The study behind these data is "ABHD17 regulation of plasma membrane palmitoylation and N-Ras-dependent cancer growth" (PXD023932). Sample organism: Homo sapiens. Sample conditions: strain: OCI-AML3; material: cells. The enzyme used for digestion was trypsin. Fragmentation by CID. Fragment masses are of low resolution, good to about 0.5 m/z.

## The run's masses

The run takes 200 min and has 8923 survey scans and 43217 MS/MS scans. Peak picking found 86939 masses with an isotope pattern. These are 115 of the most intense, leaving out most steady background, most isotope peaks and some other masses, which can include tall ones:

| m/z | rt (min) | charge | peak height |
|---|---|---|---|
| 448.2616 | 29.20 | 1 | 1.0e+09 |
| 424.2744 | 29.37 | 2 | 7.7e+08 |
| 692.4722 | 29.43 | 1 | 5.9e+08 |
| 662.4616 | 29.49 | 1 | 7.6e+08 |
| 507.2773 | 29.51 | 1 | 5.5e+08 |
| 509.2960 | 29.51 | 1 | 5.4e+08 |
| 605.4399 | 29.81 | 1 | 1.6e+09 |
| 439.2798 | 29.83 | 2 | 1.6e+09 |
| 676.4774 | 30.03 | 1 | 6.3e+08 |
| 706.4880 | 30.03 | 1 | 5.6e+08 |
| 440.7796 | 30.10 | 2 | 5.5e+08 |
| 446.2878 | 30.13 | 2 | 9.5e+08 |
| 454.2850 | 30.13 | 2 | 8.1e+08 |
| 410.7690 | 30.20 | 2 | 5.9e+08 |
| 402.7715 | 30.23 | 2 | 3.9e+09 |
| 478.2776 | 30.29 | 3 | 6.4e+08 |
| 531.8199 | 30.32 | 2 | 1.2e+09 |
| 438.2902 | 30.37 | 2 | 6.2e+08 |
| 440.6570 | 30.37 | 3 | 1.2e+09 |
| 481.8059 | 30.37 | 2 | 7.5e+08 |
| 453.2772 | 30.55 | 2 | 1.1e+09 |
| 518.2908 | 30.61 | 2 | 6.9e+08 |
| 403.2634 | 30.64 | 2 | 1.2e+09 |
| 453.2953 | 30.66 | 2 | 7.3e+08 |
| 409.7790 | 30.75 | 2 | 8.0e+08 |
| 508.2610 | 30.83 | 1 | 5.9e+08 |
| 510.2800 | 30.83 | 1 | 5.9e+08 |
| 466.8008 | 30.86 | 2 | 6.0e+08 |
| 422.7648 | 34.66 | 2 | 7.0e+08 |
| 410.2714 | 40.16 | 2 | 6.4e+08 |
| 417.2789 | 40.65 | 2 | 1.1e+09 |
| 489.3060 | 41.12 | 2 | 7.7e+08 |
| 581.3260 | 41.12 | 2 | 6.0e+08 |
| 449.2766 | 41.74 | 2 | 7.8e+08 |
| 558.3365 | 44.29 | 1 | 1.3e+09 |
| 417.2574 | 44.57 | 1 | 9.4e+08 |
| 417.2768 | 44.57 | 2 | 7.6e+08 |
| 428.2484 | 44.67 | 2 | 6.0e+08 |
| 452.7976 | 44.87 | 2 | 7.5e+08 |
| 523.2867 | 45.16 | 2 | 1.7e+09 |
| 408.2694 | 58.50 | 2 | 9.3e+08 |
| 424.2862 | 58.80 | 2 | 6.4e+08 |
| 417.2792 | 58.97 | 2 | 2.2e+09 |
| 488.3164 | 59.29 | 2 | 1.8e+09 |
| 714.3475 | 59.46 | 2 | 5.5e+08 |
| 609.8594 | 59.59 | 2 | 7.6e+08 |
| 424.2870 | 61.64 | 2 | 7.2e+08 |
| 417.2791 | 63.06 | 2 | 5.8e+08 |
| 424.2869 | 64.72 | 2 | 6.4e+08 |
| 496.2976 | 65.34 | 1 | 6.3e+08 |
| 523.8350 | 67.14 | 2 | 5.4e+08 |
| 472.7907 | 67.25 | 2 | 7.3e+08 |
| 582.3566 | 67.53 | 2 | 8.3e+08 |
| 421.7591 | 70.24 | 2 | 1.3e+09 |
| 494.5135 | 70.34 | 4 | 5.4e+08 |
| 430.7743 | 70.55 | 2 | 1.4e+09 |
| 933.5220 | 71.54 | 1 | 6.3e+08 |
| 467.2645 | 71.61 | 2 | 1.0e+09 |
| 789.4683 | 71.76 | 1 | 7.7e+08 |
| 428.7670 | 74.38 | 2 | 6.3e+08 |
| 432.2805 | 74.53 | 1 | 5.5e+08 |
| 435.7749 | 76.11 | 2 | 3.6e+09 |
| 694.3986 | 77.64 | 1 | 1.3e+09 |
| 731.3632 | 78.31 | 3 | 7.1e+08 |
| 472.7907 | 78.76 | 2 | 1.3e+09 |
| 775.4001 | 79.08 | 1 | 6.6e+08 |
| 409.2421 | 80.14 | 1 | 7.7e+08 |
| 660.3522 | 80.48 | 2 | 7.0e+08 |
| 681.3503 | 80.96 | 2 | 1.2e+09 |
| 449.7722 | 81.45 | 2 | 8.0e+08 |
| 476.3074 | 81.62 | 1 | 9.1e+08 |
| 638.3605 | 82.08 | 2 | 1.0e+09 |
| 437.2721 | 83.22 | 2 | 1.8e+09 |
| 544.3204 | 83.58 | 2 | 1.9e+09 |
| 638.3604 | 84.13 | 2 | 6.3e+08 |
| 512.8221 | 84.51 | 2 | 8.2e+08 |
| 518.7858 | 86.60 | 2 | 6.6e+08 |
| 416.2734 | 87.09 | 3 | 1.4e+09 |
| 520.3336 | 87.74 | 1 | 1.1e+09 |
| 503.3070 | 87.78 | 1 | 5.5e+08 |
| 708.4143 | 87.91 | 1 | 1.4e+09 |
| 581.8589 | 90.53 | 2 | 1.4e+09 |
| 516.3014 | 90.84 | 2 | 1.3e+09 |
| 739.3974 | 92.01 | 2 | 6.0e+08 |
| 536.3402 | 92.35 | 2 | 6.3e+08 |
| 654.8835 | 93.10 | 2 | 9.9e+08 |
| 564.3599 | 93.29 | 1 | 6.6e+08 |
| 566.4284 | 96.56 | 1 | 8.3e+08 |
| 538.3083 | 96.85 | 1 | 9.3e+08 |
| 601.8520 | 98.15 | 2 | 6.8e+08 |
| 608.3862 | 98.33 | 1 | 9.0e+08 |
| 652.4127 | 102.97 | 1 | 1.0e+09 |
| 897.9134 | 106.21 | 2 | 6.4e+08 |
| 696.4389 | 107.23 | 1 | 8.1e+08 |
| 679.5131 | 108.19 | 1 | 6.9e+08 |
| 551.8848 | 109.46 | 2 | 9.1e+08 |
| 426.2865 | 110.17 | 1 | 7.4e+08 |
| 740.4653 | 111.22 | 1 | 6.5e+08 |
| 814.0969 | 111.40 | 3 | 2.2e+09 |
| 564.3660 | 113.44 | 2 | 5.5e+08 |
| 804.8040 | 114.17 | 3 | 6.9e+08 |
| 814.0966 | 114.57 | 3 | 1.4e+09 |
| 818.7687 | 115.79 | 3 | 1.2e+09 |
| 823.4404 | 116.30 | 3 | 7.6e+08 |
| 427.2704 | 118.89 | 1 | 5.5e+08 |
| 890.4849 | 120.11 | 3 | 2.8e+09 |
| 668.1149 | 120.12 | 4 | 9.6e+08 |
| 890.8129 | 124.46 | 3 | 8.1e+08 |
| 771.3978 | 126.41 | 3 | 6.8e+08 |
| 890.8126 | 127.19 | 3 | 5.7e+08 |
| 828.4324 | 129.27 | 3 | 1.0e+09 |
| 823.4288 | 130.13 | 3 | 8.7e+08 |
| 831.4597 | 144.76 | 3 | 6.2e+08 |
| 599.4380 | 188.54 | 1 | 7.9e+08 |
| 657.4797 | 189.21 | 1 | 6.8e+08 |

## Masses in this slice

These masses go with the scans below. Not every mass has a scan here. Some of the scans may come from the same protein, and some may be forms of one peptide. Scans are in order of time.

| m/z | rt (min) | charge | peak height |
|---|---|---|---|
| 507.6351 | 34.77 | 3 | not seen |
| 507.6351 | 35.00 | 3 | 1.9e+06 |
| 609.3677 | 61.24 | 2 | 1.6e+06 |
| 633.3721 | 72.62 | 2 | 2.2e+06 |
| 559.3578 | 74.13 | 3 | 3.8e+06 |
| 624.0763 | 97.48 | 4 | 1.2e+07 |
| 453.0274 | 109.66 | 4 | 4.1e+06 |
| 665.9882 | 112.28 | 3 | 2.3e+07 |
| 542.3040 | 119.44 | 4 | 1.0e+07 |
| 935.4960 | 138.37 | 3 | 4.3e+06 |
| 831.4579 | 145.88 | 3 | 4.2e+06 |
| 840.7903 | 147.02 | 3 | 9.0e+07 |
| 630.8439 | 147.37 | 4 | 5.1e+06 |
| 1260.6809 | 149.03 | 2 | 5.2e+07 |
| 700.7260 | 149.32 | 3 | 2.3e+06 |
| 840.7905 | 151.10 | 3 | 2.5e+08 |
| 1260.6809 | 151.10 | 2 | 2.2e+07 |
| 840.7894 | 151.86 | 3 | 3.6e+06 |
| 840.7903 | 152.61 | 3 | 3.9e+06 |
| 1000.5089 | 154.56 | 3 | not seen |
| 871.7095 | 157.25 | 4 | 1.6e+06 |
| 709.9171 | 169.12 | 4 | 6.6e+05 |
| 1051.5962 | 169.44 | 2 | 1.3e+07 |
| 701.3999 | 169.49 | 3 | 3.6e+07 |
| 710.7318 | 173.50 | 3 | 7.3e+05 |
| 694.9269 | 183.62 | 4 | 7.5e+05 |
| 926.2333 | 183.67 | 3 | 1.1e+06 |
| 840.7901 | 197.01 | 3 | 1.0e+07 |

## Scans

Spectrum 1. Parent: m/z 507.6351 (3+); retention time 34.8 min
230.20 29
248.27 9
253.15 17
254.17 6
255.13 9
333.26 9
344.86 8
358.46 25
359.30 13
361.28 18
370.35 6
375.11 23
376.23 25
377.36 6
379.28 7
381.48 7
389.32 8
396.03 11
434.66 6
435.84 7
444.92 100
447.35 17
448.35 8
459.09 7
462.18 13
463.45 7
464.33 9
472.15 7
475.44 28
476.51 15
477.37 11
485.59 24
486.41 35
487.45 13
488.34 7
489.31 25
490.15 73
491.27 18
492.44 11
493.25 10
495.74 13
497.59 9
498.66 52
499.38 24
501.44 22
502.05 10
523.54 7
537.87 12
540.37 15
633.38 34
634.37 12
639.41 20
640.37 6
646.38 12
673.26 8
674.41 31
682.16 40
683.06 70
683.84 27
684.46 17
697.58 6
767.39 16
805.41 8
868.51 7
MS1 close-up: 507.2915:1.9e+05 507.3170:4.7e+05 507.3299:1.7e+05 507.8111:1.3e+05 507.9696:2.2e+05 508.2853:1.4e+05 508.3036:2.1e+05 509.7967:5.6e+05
Annotation: 444.92 b4++; 633.38 y4; 376.23 y1; 447.35 y2; 634.37 y4 M+1; 537.87 b6++; 805.41 y6; 435.84 b4-H2O++; 377.36 y1 M+1
Matches:
  [TMT6plex]-K[TMT6plex]EGDGEAK[TMT6plex] 0.95
Source protein: Succinyl-CoA:3-ketoacid coenzyme A transferase 1, mitochondrial (OXCT1, P55809)

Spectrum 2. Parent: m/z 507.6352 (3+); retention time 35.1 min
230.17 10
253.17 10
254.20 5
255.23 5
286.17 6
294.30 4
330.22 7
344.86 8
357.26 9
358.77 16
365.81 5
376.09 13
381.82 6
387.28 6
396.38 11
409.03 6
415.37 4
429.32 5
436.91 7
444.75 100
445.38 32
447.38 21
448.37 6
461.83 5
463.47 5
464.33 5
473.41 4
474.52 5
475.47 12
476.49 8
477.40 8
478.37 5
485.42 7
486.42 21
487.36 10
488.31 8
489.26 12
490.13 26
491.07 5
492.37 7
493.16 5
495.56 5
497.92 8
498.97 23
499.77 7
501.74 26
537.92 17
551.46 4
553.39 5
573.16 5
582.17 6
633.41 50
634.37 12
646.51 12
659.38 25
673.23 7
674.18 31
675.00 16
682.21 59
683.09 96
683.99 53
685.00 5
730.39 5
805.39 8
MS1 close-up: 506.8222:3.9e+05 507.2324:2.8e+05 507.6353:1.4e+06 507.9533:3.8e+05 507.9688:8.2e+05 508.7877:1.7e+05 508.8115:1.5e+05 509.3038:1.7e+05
The same precursor as scan 1 and at about the same time. Shared peaks include that scan's b4++, b6++, y1, y2, y4 and y6.
Annotation: 444.75 b4++; 633.41 y4; 501.74 precursor-H2O+++; 447.38 y2; 537.92 b6++; 358.77 b2++; 376.09 y1; 634.37 y4 M+1; 805.39 y6; 448.37 y2 M+1; 473.41 b5++
Matches:
  [TMT6plex]-K[TMT6plex]EGDGEAK[TMT6plex] 0.99
Source protein: Succinyl-CoA:3-ketoacid coenzyme A transferase 1, mitochondrial (OXCT1, P55809)

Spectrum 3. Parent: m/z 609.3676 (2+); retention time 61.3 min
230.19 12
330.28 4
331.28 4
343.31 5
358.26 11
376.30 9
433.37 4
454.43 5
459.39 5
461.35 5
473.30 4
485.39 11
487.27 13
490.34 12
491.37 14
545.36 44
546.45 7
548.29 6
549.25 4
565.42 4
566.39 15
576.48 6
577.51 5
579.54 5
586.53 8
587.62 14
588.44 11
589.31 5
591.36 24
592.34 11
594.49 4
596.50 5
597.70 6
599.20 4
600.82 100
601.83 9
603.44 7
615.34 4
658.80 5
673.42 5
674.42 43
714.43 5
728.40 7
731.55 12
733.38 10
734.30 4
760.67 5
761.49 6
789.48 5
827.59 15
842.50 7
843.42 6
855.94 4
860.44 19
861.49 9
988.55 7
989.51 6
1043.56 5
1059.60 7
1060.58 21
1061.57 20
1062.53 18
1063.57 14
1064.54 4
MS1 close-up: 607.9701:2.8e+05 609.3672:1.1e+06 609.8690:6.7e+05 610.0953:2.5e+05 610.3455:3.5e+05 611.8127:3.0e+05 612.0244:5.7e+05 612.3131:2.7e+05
Annotation: 600.82 precursor-H2O++; 860.44 y6; 487.27 b2; 731.55 y5; 358.26 b1; 861.49 y6 M+1; 376.30 y1; 459.39 a2; 330.28 a1; 433.37 y2
Matches:
  [TMT6plex]-QENIAGK[TMT6plex] 0.95
Source protein: Isoform 2 of B-cell lymphoma/leukemia 11B (BCL11B, Q9C0K0-2)

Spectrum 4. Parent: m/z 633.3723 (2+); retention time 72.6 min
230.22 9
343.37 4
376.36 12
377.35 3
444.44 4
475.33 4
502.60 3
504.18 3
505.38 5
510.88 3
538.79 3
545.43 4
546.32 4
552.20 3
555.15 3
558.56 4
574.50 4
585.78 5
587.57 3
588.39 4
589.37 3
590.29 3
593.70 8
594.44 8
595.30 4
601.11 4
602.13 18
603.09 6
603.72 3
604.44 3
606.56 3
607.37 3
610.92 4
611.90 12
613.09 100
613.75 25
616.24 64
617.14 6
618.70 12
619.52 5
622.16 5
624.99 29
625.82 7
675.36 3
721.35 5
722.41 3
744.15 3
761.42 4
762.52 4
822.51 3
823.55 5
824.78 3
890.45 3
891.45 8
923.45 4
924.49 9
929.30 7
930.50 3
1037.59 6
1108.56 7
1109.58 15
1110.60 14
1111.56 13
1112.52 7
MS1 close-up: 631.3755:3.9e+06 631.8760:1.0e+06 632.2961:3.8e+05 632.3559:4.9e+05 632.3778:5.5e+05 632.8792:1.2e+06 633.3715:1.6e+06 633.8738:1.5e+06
Annotation: 376.36 y1; 721.35 y4; 505.38 y2; 545.43 b3; 923.45 y6; 343.37 b1; 444.44 b2; 761.42 b5; 822.51 y5; 722.41 y4 M+1; 377.35 y1 M+1; 890.45 b6
Matches:
  [TMT6plex]-LTTSEEK[TMT6plex] 0.95
Source protein: E3 ubiquitin-protein ligase HUWE1 (HUWE1, Q7Z6Z7)

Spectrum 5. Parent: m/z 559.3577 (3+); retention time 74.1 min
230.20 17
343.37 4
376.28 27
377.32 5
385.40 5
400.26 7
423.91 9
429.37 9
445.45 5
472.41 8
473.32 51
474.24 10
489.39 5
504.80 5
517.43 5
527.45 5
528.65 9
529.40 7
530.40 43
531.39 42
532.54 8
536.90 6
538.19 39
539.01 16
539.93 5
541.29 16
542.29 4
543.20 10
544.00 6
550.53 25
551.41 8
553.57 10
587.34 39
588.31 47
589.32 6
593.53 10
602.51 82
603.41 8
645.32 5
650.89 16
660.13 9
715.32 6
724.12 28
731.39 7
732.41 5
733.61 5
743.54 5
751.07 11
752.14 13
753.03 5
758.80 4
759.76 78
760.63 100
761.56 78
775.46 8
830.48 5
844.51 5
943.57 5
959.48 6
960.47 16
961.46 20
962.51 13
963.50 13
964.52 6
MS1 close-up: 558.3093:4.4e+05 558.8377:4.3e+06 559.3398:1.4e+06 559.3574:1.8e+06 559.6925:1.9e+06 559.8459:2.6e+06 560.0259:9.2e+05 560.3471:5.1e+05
Annotation: 602.51 y6++; 473.32 b2 or y4++; 538.19 y5++; 376.28 y1; 650.89 b7++ or y7-H2O++; 593.53 y6-H2O++; 553.57 precursor-H2O+++; 423.91 y3++; 660.13 y7++; 472.41 b6++; 731.39 b4; 830.48 b5; 943.57 b6; 445.45 a2; 377.32 y1 M+1
Matches:
  K[TMT6plex]DEEVLK[TMT6plex]K[TMT6plex] 0.85
Source protein: Spliceosome RNA helicase DDX39B (DDX39B, Q13838) (or a close relative)

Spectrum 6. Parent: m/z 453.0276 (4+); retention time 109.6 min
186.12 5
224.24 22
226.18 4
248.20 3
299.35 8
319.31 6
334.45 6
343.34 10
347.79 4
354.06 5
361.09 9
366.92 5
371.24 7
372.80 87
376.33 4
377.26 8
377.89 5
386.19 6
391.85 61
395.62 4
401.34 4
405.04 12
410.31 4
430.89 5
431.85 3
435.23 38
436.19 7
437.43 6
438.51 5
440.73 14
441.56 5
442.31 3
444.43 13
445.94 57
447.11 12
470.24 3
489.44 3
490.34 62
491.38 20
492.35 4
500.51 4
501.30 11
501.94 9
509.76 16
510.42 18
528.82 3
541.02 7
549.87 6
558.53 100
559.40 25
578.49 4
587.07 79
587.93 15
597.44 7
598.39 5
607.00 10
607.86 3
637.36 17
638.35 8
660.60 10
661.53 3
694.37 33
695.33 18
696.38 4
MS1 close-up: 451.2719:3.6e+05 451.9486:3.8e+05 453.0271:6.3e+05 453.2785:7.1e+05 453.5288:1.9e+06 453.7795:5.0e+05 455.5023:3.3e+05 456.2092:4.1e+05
Annotation: 558.53 y9++; 372.80 y9+++; 587.07 y10++; 490.34 b2; 391.85 y10+++; 445.94 y7++; 694.37 b4; 491.38 b2 M+1; 695.33 b4 M+1; 637.36 b3; 509.76 y8++; 440.73 y11+++; 405.04 b8+++; 660.60 y11++; 607.00 b8++; 343.34 b1; 638.35 b3 M+1; 377.26 y6++; 597.44 y5; 401.34 y3
Matches:
  [TMT6plex]-LFFGPQHRPVILR 0.99
Source protein: Fermitin family homolog 3 (FERMT3, Q86UX7)

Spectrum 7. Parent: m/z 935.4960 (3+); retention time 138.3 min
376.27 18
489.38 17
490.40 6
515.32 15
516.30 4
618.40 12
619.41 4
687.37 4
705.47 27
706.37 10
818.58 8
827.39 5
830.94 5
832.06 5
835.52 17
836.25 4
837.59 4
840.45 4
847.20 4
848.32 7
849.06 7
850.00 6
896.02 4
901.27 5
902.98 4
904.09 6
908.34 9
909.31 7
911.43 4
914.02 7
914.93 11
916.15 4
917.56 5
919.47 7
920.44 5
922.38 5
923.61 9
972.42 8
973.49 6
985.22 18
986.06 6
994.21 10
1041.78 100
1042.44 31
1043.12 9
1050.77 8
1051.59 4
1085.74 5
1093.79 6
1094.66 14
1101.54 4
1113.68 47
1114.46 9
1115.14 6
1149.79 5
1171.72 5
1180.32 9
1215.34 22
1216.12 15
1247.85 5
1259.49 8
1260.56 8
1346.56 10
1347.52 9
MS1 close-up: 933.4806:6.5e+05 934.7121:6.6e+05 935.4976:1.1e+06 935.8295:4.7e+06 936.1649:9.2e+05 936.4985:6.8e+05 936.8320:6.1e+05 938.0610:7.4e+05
Annotation: 1041.78 b18-H2O++; 705.47 y4; 1215.34 b21++; 376.27 y1; 985.22 b17-H2O++; 489.38 y2; 515.32 b3; 618.40 y3; 994.21 b17++; 1346.56 b11; 706.37 y4 M+1; 1347.52 b11 M+1; 908.34 b15++; 1259.49 b10 or y21++; 818.58 y5; 490.40 y2 M+1; 687.37 y4-H2O; 1101.54 b8; 516.30 b3 M+1; 619.41 y3 M+1; 902.98 y15++
Matches:
  [TMT6plex]-GEVPC[Carbamidomethyl]T[Formyl]VTSASPLEEATLSELK[TMT6plex] 0.35
  [TMT6plex]-GEVPC[Carbamidomethyl]TVT[Formyl]SASPLEEATLSELK[TMT6plex] 0.30
  [TMT6plex]-GEVPC[Carbamidomethyl]TVTS[Formyl]ASPLEEATLSELK[TMT6plex] 0.15
  [TMT6plex]-GEVPC[Carbamidomethyl]TVTSAS[Formyl]PLEEATLSELK[TMT6plex] 0.05
Source protein: ATP synthase peripheral stalk subunit OSCP, mitochondrial (ATP5PO, P48047)

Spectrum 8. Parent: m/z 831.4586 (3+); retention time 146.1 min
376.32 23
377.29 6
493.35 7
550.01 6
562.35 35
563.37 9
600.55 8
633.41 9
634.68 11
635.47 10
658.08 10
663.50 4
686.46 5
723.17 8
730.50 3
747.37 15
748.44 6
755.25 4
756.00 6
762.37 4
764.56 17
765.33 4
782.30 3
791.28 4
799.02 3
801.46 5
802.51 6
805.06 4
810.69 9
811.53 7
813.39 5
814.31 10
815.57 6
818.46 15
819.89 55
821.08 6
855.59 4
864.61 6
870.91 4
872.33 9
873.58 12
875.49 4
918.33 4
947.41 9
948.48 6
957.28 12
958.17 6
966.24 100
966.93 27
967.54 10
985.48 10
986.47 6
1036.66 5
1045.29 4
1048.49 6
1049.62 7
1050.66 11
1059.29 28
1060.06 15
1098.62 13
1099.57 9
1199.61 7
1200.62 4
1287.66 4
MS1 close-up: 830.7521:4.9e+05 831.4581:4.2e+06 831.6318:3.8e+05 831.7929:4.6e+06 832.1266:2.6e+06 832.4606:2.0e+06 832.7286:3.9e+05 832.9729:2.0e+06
Annotation: 966.24 b16++; 562.35 y2; 1059.29 b17++; 376.32 y1; 764.56 b12-H2O++; 818.46 y5; 747.37 y4; 1098.62 b7; 873.58 b14++; 957.28 b16-H2O++; 967.54 b6-H2O; 985.48 b6; 563.37 y2 M+1; 1099.57 b7 M+1; 633.41 y3; 872.33 b5; 947.41 y6; 600.55 b8++; 723.17 b11++; 1199.61 b8; 948.48 y6 M+1; 1048.49 y7; 748.44 y4 M+1; 986.47 b6 M+1; 377.29 y1 M+1; 801.46 y5-NH3; 686.46 b4; 663.50 b10-H2O++; 1200.62 b8 M+1
Matches:
  [TMT6plex]-INTQWLLTSGTTEANAWK[TMT6plex] 0.99
Source protein: Streptavidin (P22629, Streptomyces avidinii), a common contaminant

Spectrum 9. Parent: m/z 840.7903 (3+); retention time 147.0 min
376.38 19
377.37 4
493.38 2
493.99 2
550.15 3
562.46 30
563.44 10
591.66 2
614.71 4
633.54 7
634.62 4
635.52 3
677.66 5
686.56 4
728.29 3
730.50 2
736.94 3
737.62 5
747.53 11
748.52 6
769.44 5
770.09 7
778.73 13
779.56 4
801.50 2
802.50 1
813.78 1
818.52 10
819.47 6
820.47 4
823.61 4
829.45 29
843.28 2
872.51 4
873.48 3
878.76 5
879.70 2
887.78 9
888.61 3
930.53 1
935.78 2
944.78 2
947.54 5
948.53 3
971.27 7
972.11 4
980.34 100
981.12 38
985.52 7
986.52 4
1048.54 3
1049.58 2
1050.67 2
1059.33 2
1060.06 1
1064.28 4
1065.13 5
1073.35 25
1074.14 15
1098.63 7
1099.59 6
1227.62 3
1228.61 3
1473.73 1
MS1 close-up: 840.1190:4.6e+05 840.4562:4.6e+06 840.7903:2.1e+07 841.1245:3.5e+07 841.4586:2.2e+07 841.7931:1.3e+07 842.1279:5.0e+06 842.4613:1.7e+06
Relative to scan 8, the neutral mass is about 28.00 Da heavier. Recurring here: scan 8's b7, y1, y2, y3, y4, y5, y6 and y7. Moved by the same mass, divided by the ion's charge: scan 8's b8 to 1227.62, b11++ to 736.94, b14++ to 887.78, b16++ to 980.34, b17++ to 1073.35.
Annotation: 980.34 b16++; 562.46 y2; 1073.35 b17++; 376.38 y1; 778.73 b12-H2O++; 747.53 y4; 563.44 y2 M+1; 818.52 y5; 887.78 b14++; 985.52 b6; 633.54 y3; 1098.63 b7; 819.47 y5 M+1; 748.52 y4 M+1; 1099.59 b7 M+1; 947.54 y6; 986.52 b6 M+1; 872.51 b5; 377.37 y1 M+1; 1227.62 b8; 948.53 y6 M+1; 1228.61 b8 M+1; 1048.54 y7; 873.48 b5 M+1; 736.94 b11++; 944.78 b15++; 1049.58 y7 M+1
Matches:
  [TMT6plex]-INTQWLLT[Formyl]SGTTEANAWK[TMT6plex] 0.65
  [TMT6plex]-INTQWLLTS[Formyl]GTTEANAWK[TMT6plex] 0.10
  [TMT6plex]-INTQWLLTSGT[Formyl]TEANAWK[TMT6plex] 0.10
Source protein: Streptavidin (P22629, Streptomyces avidinii), a common contaminant

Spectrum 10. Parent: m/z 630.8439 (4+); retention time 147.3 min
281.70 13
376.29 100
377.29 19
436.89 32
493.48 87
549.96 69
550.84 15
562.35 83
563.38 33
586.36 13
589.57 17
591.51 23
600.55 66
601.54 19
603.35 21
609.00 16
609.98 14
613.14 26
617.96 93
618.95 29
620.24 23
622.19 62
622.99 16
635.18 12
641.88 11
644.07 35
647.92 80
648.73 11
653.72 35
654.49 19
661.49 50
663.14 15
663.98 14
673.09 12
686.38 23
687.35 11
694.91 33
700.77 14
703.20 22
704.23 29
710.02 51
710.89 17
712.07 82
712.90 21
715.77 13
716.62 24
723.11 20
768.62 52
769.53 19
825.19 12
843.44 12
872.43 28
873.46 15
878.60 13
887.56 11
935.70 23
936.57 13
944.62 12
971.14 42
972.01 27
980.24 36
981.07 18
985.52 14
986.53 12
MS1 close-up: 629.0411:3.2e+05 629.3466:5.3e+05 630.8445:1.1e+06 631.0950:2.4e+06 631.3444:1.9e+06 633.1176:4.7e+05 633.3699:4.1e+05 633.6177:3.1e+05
Compared with scan 8, this peptide measures about 27.99 Da heavier. Shared peaks include that scan's b4, b5, b6, b11++, y1 and y2. Moved by the same mass, divided by the ion's charge: scan 8's b14++ to 887.56, b16++ to 980.24.
Annotation: 376.29 y1; 617.96 y9++; 562.35 y2; 712.07 y11++; 768.62 y12++; 661.49 y10++; 971.14 b16-H2O++; 980.24 b16++; 644.07 b9++; 563.38 y2 M+1; 872.43 b5; 686.38 b4; 723.11 b11++; 377.29 y1 M+1; 873.46 b5 M+1; 985.52 b6; 825.19 y13++; 944.62 b15++; 887.56 b14++; 687.35 b4 M+1
Matches:
  [TMT6plex]-INTQWLLTSGTT[Formyl]EANAWK[TMT6plex] 0.50
  [TMT6plex]-INTQWLLTSGT[Formyl]TEANAWK[TMT6plex] 0.25
  [TMT6plex]-INTQWLLTS[Formyl]GTTEANAWK[TMT6plex] 0.05
Source protein: Streptavidin (P22629, Streptomyces avidinii), a common contaminant, if the peptide is right

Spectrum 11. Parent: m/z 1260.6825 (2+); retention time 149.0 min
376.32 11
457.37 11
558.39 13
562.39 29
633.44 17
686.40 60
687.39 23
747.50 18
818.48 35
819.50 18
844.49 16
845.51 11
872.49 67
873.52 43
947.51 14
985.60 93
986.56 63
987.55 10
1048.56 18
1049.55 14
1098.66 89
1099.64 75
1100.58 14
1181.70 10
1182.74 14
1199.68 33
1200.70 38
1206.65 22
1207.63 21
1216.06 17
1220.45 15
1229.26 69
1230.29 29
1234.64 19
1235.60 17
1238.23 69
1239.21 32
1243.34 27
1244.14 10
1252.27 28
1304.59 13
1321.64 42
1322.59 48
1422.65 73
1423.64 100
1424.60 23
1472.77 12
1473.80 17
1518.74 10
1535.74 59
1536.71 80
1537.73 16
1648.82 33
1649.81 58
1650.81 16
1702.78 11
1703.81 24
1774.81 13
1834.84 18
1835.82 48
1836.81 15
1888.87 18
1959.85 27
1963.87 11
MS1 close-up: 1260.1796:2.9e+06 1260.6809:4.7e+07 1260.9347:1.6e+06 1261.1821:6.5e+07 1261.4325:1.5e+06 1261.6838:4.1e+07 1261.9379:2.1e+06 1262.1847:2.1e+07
Compared with scan 8, this peptide measures about 28.00 Da heavier. Shared peaks include scan 8's b8, y1, y2, y3, y4, y5, y6 and y7.
Annotation: 985.60 b6; 1098.66 b7; 1099.64 b7 M+1; 1422.65 y11; 872.49 b5; 986.56 b6 M+1; 686.40 b4; 1535.74 y12; 873.52 b5 M+1; 1321.64 y10; 818.48 y5; 1199.68 b8; 1648.82 y13; 562.39 y2; 687.39 b4 M+1; 1206.65 y9; 1207.63 y9 M+1; 1834.84 y14; 1048.56 y7; 819.50 y5 M+1; 747.50 y4; 633.44 y3; 844.49 a5; 947.51 y6; 1049.55 y7 M+1; 1182.74 b8-NH3; 1304.59 y10-NH3; 558.39 b3; 1472.77 b11; 1702.78 b13; 376.32 y1; 457.37 b2; 1181.70 b8-H2O; 1518.74 y12-NH3
Matches:
  [TMT6plex]-INTQWLLTS[Formyl]GTTEANAWK[TMT6plex] 0.50
  [TMT6plex]-INTQWLLTSGT[Formyl]TEANAWK[TMT6plex] 0.35
Source protein: Streptavidin (P22629, Streptomyces avidinii), a common contaminant

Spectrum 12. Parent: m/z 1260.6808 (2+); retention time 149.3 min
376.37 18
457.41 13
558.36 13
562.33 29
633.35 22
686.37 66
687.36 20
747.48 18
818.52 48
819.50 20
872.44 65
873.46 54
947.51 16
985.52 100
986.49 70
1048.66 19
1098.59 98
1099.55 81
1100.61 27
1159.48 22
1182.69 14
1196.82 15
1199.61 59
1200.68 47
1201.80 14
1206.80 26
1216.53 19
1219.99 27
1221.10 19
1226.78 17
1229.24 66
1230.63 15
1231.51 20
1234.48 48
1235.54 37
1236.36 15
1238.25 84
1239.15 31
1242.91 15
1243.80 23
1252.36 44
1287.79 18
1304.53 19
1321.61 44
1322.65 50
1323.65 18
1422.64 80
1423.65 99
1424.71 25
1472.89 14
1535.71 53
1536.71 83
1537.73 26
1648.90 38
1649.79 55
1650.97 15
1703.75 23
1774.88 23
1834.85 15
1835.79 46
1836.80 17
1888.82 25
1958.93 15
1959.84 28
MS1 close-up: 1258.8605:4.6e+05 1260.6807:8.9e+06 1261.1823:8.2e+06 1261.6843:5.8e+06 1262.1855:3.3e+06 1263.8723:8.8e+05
Relative to scan 8, the neutral mass is about 27.99 Da heavier. The peaks in common include that scan's b8, y1, y2, y3, y4, y5, y6 and y7.
Annotation: 985.52 b6; 1098.59 b7; 1099.55 b7 M+1; 1422.64 y11; 986.49 b6 M+1; 686.37 b4; 872.44 b5; 1199.61 b8; 1535.71 y12; 818.52 y5; 1234.48 y9; 1200.68 b8 M+1; 1321.61 y10; 1648.90 y13; 1235.54 y9 M+1; 562.33 y2; 1159.48 y8-H2O; 633.35 y3; 819.50 y5 M+1; 687.36 b4 M+1; 1048.66 y7; 1304.53 y10-NH3; 1216.53 y9-H2O; 747.48 y4; 376.37 y1; 947.51 y6; 1958.93 b16; 1834.85 y14; 1472.89 b11; 1182.69 b8-NH3; 457.41 b2; 558.36 b3
Matches:
  [TMT6plex]-INTQWLLTSGT[Formyl]TEANAWK[TMT6plex] 0.70
  [TMT6plex]-INTQWLLTS[Formyl]GTTEANAWK[TMT6plex] 0.15
Source protein: Streptavidin (P22629, Streptomyces avidinii), a common contaminant

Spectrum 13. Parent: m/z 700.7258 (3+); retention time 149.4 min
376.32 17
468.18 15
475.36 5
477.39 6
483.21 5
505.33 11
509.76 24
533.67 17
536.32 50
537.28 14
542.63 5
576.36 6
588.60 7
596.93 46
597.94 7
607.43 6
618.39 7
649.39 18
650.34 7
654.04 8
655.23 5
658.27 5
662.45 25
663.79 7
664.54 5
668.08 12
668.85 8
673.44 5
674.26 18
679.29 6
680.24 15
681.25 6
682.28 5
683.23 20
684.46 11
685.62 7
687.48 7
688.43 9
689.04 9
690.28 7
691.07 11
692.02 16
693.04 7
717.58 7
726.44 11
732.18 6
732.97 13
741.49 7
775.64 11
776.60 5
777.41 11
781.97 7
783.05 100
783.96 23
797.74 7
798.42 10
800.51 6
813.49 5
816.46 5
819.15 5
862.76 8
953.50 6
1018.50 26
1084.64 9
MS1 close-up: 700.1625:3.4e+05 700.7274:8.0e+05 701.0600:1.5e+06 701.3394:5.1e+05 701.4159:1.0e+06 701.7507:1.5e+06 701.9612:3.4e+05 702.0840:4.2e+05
Annotation: 783.05 b12++; 536.32 y2; 596.93 b9++; 662.45 b10++; 649.39 y3; 376.32 y1; 537.28 y2 M+1; 777.41 y4; 726.44 b11++; 650.34 y3 M+1; 607.43 b3
Matches:
  [TMT6plex]-YTISSALNLMQIC[Carbamidomethyl]K[TMT6plex] 0.90
Source protein: Ribonuclease P protein subunit p30 (RPP30, P78346)

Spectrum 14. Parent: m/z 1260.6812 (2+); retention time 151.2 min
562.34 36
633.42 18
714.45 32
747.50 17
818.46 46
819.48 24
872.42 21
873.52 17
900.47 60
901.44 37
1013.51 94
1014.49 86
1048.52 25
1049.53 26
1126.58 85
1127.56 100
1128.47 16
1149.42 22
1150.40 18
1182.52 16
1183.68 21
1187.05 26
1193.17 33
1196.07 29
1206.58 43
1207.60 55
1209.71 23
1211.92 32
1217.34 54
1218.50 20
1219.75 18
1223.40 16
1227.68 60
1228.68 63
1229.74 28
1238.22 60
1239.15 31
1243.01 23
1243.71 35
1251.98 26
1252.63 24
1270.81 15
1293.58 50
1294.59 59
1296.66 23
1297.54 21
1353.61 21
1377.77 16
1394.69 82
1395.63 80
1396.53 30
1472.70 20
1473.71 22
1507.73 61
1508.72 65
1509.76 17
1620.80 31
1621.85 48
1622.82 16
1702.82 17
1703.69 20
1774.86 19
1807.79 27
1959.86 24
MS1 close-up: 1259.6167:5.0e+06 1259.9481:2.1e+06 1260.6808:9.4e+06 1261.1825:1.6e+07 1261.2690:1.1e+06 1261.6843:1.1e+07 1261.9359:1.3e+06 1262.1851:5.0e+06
Relative to scan 8, this peptide measures about 27.99 Da heavier. Recurring here: scan 8's y2, y3, y4, y5 and y7. Shifted by that mass: that scan's b4 to 714.45, b5 to 900.47, b6 to 1013.51, b7 to 1126.58, b8 to 1227.68.
Annotation: 1013.51 b6; 1126.58 b7; 1394.69 y11; 1395.63 y11 M+1; 1508.72 y12 M+1; 1507.73 y12; 1227.68 b8; 900.47 b5; 1293.58 y10; 818.46 y5; 1206.58 y9; 901.44 b5 M+1; 562.34 y2; 714.45 b4; 1620.80 y13; 1251.98 precursor-H2O++; 1048.52 y7; 1252.63 precursor-NH3++; 819.48 y5 M+1; 1296.66 b9-H2O; 1209.71 b8-H2O; 1473.71 b11 M+1; 872.42 a5; 1297.54 b9-H2O M+1; 1703.69 b13 M+1; 1472.70 b11; 633.42 y3; 1702.82 b13; 747.50 y4
Matches:
  [TMT6plex]-INT[Formyl]QWLLTSGTTEANAWK[TMT6plex] 0.85
Source protein: Streptavidin (P22629, Streptomyces avidinii), a common contaminant

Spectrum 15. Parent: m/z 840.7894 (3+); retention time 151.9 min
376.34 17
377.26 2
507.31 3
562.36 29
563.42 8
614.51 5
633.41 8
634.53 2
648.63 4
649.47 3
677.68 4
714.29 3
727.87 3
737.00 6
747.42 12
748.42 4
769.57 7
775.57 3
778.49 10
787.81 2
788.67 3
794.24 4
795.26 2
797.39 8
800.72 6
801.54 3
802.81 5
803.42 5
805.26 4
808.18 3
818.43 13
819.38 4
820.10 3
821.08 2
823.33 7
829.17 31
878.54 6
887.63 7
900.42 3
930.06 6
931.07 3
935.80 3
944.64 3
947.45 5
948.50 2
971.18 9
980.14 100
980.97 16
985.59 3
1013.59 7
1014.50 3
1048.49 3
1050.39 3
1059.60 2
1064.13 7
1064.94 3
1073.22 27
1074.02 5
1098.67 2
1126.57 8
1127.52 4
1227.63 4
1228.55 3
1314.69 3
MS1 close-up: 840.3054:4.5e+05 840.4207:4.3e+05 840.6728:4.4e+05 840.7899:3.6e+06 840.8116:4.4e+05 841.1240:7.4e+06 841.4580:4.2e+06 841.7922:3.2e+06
Same neutral mass as scan 14, at another charge. Recurring here: scan 14's b6, b7, b8, y2, y3, y4, y5 and y7.
Annotation: 980.14 b16++; 562.36 y2; 1073.22 b17++; 376.34 y1; 818.43 y5; 747.42 y4; 778.49 b12-H2O++; 971.18 b16-H2O++; 563.42 y2 M+1; 1126.57 b7; 633.41 y3; 1013.59 b6; 737.00 b11++; 947.45 y6; 1227.63 b8; 1127.52 b7 M+1; 748.42 y4 M+1; 819.38 y5 M+1; 900.42 b5; 1048.49 y7; 1014.50 b6 M+1; 1314.69 b9; 1228.55 b8 M+1; 377.26 y1 M+1; 948.50 y6 M+1; 634.53 y3 M+1
Matches:
  [TMT6plex]-INT[Formyl]QWLLTSGTTEANAWK[TMT6plex] 0.85
Source protein: Streptavidin (P22629, Streptomyces avidinii), a common contaminant

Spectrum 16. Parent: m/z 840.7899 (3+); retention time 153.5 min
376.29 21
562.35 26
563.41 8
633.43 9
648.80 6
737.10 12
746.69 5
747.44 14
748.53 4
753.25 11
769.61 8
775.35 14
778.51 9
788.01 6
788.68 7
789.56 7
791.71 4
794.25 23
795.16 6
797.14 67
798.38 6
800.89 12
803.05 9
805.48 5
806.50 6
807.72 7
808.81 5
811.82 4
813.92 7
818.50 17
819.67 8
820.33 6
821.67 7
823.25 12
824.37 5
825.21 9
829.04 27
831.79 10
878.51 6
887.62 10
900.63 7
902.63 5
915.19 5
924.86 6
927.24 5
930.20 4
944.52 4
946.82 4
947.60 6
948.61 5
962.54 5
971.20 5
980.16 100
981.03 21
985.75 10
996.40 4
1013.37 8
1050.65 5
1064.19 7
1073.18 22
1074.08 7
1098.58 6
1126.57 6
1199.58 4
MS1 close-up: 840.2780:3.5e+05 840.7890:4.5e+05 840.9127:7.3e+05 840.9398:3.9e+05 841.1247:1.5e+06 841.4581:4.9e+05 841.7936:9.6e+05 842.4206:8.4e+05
Annotation: 980.16 b16++; 562.35 y2; 1073.18 b17++; 376.29 y1; 818.50 y5; 747.44 y4; 737.10 b11++; 887.62 b14++; 778.51 b12-H2O++; 633.43 y3; 819.67 y5 M+1; 563.41 y2 M+1; 900.63 b5; 878.51 b14-H2O++; 1126.57 b7; 947.60 y6; 748.53 y4 M+1; 944.52 b15++
Matches:
  [TMT6plex]-INT[Formyl]QWLLTSGTTEANAWK[TMT6plex] 0.10
  [TMT6plex]-INTQWLLTS[Formyl]GTTEANAWK[TMT6plex] 0.10
  [TMT6plex]-INTQWLLTSGT[Formyl]TEANAWK[TMT6plex] 0.10
Source protein: Streptavidin (P22629, Streptomyces avidinii), a common contaminant, if the peptide is right

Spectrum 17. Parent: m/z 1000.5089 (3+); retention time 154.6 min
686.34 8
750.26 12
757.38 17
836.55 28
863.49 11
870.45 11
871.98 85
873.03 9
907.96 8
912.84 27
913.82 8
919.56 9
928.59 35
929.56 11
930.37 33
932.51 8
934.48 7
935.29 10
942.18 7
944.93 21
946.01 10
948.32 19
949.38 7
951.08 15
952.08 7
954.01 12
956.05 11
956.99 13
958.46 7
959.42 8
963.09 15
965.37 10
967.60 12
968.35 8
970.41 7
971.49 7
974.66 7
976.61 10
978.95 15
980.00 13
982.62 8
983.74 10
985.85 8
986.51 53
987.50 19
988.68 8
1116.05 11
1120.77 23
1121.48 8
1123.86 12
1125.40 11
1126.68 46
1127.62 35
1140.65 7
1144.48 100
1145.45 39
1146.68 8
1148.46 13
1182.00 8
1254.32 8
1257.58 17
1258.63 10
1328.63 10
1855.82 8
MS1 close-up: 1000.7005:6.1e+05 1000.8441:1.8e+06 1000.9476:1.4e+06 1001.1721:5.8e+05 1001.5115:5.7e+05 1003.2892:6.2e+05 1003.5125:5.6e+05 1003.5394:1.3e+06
Annotation: 1144.48 y10; 871.98 y16++ or b14++; 986.51 b6; 1145.45 y10 M+1; 928.59 b15++; 836.55 b13++; 987.50 b6 M+1; 1257.58 y11 or b9; 750.26 y6; 870.45 b5-NH3; 1125.40 b19++; 976.61 y8; 1328.63 y12; 919.56 b15-H2O++; 959.42 y8-NH3 or y18++; 1855.82 b15
Matches:
  [TMT6plex]-WVEENVPSSVTDVALPALLDSDEER 0.90
Source protein: Transmembrane protein 87A (TMEM87A, Q8NBN3)

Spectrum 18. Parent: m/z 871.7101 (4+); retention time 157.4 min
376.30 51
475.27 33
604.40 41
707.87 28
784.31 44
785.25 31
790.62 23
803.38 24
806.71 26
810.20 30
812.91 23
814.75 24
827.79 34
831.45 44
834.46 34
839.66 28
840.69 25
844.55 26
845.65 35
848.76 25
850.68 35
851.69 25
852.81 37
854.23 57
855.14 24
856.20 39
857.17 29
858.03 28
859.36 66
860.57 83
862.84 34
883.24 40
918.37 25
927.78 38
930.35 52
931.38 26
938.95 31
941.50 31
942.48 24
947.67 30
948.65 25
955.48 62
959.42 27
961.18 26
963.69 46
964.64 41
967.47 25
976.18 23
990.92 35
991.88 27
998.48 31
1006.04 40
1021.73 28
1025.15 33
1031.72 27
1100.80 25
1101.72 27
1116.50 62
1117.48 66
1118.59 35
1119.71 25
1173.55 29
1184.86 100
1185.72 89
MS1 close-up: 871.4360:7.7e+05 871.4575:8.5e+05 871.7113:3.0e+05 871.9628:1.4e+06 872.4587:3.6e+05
Annotation: 1184.86 y21++; 1116.50 b9; 376.30 y1; 831.45 y5 or b6; 604.40 y3; 827.79 b15++; 475.27 y2; 1021.73 y17++; 1031.72 y7; 1100.80 y19++; 918.37 y6; 803.38 a6
Matches:
  [TMT6plex]-LSQSGEVGEPAGTDPGLDDLDVALSNLEVK[TMT6plex] 0.90
Source protein: Fermitin family homolog 3 (FERMT3, Q86UX7)

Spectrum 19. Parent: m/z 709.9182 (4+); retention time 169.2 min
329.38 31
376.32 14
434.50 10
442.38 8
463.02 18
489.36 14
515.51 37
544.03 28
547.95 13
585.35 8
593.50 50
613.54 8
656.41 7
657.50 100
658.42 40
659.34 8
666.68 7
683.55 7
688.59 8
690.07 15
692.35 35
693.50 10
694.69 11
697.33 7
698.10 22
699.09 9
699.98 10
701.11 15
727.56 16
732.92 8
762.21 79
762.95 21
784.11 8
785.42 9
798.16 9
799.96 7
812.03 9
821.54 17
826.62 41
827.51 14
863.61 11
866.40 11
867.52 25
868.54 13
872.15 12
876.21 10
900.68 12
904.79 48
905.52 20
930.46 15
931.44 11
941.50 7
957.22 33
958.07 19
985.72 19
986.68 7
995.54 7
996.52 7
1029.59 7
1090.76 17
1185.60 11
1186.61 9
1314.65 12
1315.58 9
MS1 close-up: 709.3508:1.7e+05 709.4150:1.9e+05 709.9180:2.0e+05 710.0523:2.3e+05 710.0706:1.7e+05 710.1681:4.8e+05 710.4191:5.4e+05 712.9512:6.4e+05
Annotation: 657.50 y4; 762.21 y13++; 593.50 b9++; 904.79 y16++; 826.62 y14++; 658.42 y4 M+1; 515.51 b7++; 957.22 b16++; 329.38 y4++; 867.52 y6; 985.72 b17++; 463.02 y7++; 1090.76 b19++; 930.46 b6; 489.36 y2; 376.32 y1; 547.95 y9++; 868.54 y6 M+1; 900.68 b15++; 1314.65 b10; 872.15 b14++; 931.44 b6 M+1; 1185.60 b9; 876.21 y15++; 434.50 y6++; 1186.61 b9 M+1; 1315.58 b10 M+1; 442.38 b2; 613.54 y10++; 1029.59 b7
Matches:
  [TMT6plex]-IVSWSQVGVEPSIMGIGPIPAIK[TMT6plex] 0.99
Source protein: Acetyl-CoA acetyltransferase, cytosolic (ACAT2, Q9BWD1)

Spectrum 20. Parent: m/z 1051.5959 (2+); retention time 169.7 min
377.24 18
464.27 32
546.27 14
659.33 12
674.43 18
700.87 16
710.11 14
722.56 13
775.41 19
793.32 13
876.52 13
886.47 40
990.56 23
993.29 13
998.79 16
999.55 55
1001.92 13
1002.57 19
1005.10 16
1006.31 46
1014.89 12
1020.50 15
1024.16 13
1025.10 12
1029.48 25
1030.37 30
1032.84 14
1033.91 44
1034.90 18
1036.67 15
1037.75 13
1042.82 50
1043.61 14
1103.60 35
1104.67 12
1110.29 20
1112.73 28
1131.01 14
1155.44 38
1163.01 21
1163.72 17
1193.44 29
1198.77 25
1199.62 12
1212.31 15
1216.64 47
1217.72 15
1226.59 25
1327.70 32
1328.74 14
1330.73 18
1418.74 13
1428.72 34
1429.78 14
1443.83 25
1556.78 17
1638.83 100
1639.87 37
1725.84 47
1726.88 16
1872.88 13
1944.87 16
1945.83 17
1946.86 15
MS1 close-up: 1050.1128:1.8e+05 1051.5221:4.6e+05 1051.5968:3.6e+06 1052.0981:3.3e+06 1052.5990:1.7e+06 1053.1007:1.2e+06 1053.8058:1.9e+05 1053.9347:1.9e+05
Annotation: 1638.83 y15; 999.55 y9; 1042.82 precursor-H2O++; 1725.84 y16; 1216.64 b9; 886.47 y8; 1639.87 y15 M+1; 1103.60 b8; 1428.72 y13; 464.27 b2; 1327.70 y12; 1112.73 y10; 1198.77 b9-H2O; 1443.83 b11; 1226.59 y11; 990.56 b7; 775.41 b5; 674.43 b4; 1330.73 b10; 377.24 b1; 1556.78 b12; 1726.88 y16 M+1; 1217.72 b9 M+1; 546.27 y5; 1328.74 y12 M+1; 1429.78 y13 M+1; 876.52 b6; 659.33 y6; 1104.67 b8 M+1
Matches:
  [TMT6plex]-FSPLTTNLINLLAENGR 0.99
Source protein: ATP synthase peripheral stalk subunit OSCP, mitochondrial (ATP5PO, P48047)

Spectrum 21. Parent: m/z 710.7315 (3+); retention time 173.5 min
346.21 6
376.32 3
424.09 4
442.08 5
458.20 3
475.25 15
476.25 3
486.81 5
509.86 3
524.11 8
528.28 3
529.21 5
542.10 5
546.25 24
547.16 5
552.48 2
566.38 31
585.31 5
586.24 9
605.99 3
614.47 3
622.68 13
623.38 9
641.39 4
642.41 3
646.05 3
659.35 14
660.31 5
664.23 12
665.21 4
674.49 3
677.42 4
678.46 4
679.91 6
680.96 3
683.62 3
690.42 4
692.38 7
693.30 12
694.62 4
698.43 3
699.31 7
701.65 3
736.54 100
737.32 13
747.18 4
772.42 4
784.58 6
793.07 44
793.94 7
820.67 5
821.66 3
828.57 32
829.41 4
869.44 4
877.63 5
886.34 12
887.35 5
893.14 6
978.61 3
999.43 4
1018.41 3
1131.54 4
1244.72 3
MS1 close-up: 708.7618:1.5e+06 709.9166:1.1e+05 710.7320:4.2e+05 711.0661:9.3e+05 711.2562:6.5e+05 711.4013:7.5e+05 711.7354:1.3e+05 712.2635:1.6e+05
Annotation: 736.54 b11++; 793.07 b12++; 828.57 b13++; 566.38 b8++; 546.25 y5; 475.25 y4; 659.35 y6; 622.68 b9++; 886.34 y8 or b6-H2O; 893.14 b14++; 679.91 b10++; 346.21 y3; 529.21 y5-NH3; 547.16 y5 M+1; 877.63 y16++; 660.31 y6 M+1; 641.39 y6-H2O; 772.42 y7; 678.46 y12++; 1131.54 b8; 1244.72 b9; 978.61 b16++; 458.20 y4-NH3; 674.49 b4; 528.28 y5-H2O; 476.25 y4 M+1
Matches:
  [TMT6plex]-FSPLTT[Formyl]NLINLLAENGR 0.40
  [TMT6plex]-FSPLT[Formyl]TNLINLLAENGR 0.35
  [TMT6plex]-FS[Formyl]PLTTNLINLLAENGR 0.10
Source protein: ATP synthase peripheral stalk subunit OSCP, mitochondrial (ATP5PO, P48047)

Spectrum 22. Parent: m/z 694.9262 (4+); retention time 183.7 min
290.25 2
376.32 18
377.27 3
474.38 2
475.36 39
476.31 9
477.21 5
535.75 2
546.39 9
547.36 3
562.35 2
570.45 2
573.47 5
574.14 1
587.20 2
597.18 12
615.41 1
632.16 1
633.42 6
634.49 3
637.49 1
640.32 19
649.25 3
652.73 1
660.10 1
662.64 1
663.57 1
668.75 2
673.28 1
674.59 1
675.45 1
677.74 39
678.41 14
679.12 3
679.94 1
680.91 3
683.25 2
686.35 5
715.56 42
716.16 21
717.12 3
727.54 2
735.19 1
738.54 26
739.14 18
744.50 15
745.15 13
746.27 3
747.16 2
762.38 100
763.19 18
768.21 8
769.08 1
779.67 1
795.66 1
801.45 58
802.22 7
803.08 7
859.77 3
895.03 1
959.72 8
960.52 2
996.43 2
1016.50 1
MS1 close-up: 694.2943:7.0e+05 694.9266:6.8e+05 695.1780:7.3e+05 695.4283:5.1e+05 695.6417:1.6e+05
Annotation: 475.36 y2; 376.32 y1; 476.31 y2 M+1; 546.39 y3; 959.72 b14++; 803.08 b11++; 633.42 y4; 377.27 y1 M+1; 634.49 y4 M+1; 547.36 y3 M+1
Matches:
  [TMT6plex]-YK[TMT6plex]GESVQGALILAELLSAVK[TMT6plex] 0.90
Source protein: Transmembrane protein 87A (TMEM87A, Q8NBN3)

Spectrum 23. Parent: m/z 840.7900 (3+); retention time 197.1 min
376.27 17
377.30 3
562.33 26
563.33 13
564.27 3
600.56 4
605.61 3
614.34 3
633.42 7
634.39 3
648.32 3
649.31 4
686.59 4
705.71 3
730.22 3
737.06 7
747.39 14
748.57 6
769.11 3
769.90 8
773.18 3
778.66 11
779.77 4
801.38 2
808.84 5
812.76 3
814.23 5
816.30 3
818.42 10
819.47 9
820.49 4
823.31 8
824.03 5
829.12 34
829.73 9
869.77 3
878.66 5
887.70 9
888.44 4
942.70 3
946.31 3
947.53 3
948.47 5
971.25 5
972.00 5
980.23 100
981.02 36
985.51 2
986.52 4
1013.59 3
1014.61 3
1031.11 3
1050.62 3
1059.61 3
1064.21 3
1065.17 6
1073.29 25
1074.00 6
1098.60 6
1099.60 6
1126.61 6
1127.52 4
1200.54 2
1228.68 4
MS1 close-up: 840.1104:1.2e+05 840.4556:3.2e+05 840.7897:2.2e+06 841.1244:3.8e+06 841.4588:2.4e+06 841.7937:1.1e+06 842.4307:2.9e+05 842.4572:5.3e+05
Annotation: 980.23 b16++; 562.33 y2; 1073.29 b17++; 376.27 y1; 747.39 y4; 778.66 b12-H2O++; 818.42 y5; 887.70 b14++; 633.42 y3; 748.57 y4 M+1; 1098.60 b7; 947.53 y6; 377.30 y1 M+1; 634.39 y3 M+1; 801.38 y5-NH3; 985.51 b6
Matches:
  [TMT6plex]-INTQWLLT[Formyl]SGTTEANAWK[TMT6plex] 0.10
  [TMT6plex]-INT[Formyl]QWLLTSGTTEANAWK[TMT6plex] 0.10
  [TMT6plex]-INTQWLLTS[Formyl]GTTEANAWK[TMT6plex] 0.10
  [TMT6plex]-INTQWLLTSGT[Formyl]TEANAWK[TMT6plex] 0.05
Source protein: Streptavidin (P22629, Streptomyces avidinii), a common contaminant, if the peptide is right

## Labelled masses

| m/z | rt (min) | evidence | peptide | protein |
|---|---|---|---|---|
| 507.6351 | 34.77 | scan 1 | [TMT6plex]-K[TMT6plex]EGDGEAK[TMT6plex] | OXCT1 |
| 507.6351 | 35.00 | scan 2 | [TMT6plex]-K[TMT6plex]EGDGEAK[TMT6plex] | OXCT1 |
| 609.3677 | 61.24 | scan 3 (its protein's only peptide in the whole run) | [TMT6plex]-QENIAGK[TMT6plex] | BCL11B (rests on one peptide) |
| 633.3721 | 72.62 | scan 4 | [TMT6plex]-LTTSEEK[TMT6plex] | HUWE1 |
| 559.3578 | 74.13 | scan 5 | K[TMT6plex]DEEVLK[TMT6plex]K[TMT6plex] | DDX39B (or a close relative) |
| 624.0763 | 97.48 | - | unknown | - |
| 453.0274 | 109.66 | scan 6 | [TMT6plex]-LFFGPQHRPVILR | FERMT3 |
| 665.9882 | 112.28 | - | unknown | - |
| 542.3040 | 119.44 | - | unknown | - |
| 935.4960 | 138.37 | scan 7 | [TMT6plex]-GEVPC[Carbamidomethyl]T[Formyl]VTSASPLEEATLSELK[TMT6plex] (site uncertain) | ATP5PO |
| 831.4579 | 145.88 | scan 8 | [TMT6plex]-INTQWLLTSGTTEANAWK[TMT6plex] | Streptavidin (P22629) of Streptomyces avidinii, a contaminant |
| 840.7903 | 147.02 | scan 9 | [TMT6plex]-INTQWLLT[Formyl]SGTTEANAWK[TMT6plex] (site uncertain) | Streptavidin (P22629) of Streptomyces avidinii, a contaminant |
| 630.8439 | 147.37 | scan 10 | [TMT6plex]-INTQWLLTSGTT[Formyl]EANAWK[TMT6plex] (uncertain) | Streptavidin (P22629) of Streptomyces avidinii, a contaminant, if the peptide is right |
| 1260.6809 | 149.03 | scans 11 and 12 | [TMT6plex]-INTQWLLTSGT[Formyl]TEANAWK[TMT6plex] (site uncertain) | Streptavidin (P22629) of Streptomyces avidinii, a contaminant |
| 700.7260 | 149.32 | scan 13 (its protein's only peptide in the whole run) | [TMT6plex]-YTISSALNLMQIC[Carbamidomethyl]K[TMT6plex] | RPP30 (rests on one peptide) |
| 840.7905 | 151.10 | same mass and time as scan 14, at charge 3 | [TMT6plex]-INT[Formyl]QWLLTSGTTEANAWK[TMT6plex] | Streptavidin (P22629) of Streptomyces avidinii, a contaminant |
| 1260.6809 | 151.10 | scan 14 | [TMT6plex]-INT[Formyl]QWLLTSGTTEANAWK[TMT6plex] | Streptavidin (P22629) of Streptomyces avidinii, a contaminant |
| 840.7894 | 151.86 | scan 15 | [TMT6plex]-INT[Formyl]QWLLTSGTTEANAWK[TMT6plex] | Streptavidin (P22629) of Streptomyces avidinii, a contaminant |
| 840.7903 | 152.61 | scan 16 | [TMT6plex]-INT[Formyl]QWLLTSGTTEANAWK[TMT6plex] (only a guess) | Streptavidin (P22629) of Streptomyces avidinii, a contaminant, if the peptide is right |
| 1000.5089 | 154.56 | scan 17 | [TMT6plex]-WVEENVPSSVTDVALPALLDSDEER | TMEM87A |
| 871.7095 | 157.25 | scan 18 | [TMT6plex]-LSQSGEVGEPAGTDPGLDDLDVALSNLEVK[TMT6plex] | FERMT3 |
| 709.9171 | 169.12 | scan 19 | [TMT6plex]-IVSWSQVGVEPSIMGIGPIPAIK[TMT6plex] | ACAT2 |
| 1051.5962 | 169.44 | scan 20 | [TMT6plex]-FSPLTTNLINLLAENGR | ATP5PO |
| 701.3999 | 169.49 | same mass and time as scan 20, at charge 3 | [TMT6plex]-FSPLTTNLINLLAENGR | ATP5PO |
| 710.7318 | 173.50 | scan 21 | [TMT6plex]-FSPLTT[Formyl]NLINLLAENGR (site uncertain) | ATP5PO |
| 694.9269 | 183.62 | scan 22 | [TMT6plex]-YK[TMT6plex]GESVQGALILAELLSAVK[TMT6plex] | TMEM87A |
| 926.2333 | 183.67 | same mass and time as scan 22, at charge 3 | [TMT6plex]-YK[TMT6plex]GESVQGALILAELLSAVK[TMT6plex] | TMEM87A |
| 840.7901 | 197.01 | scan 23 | [TMT6plex]-INTQWLLT[Formyl]SGTTEANAWK[TMT6plex] (only a guess) | Streptavidin (P22629) of Streptomyces avidinii, a contaminant, if the peptide is right |

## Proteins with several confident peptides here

- Scans 6 and 18: 2 peptides of Fermitin family homolog 3 (FERMT3, Q86UX7). These scans cover residues 91-103 and 304-333 of its 667 residues.
- Scans 7, 20 and 21: 2 peptides of ATP synthase peripheral stalk subunit OSCP, mitochondrial (ATP5PO, P48047). These scans cover residues 101-117 and 137-158 of its 213 residues.
- Scans 17 and 22: 2 peptides of Transmembrane protein 87A (TMEM87A, Q8NBN3). These scans cover residues 285-304 and 520-544 of its 555 residues.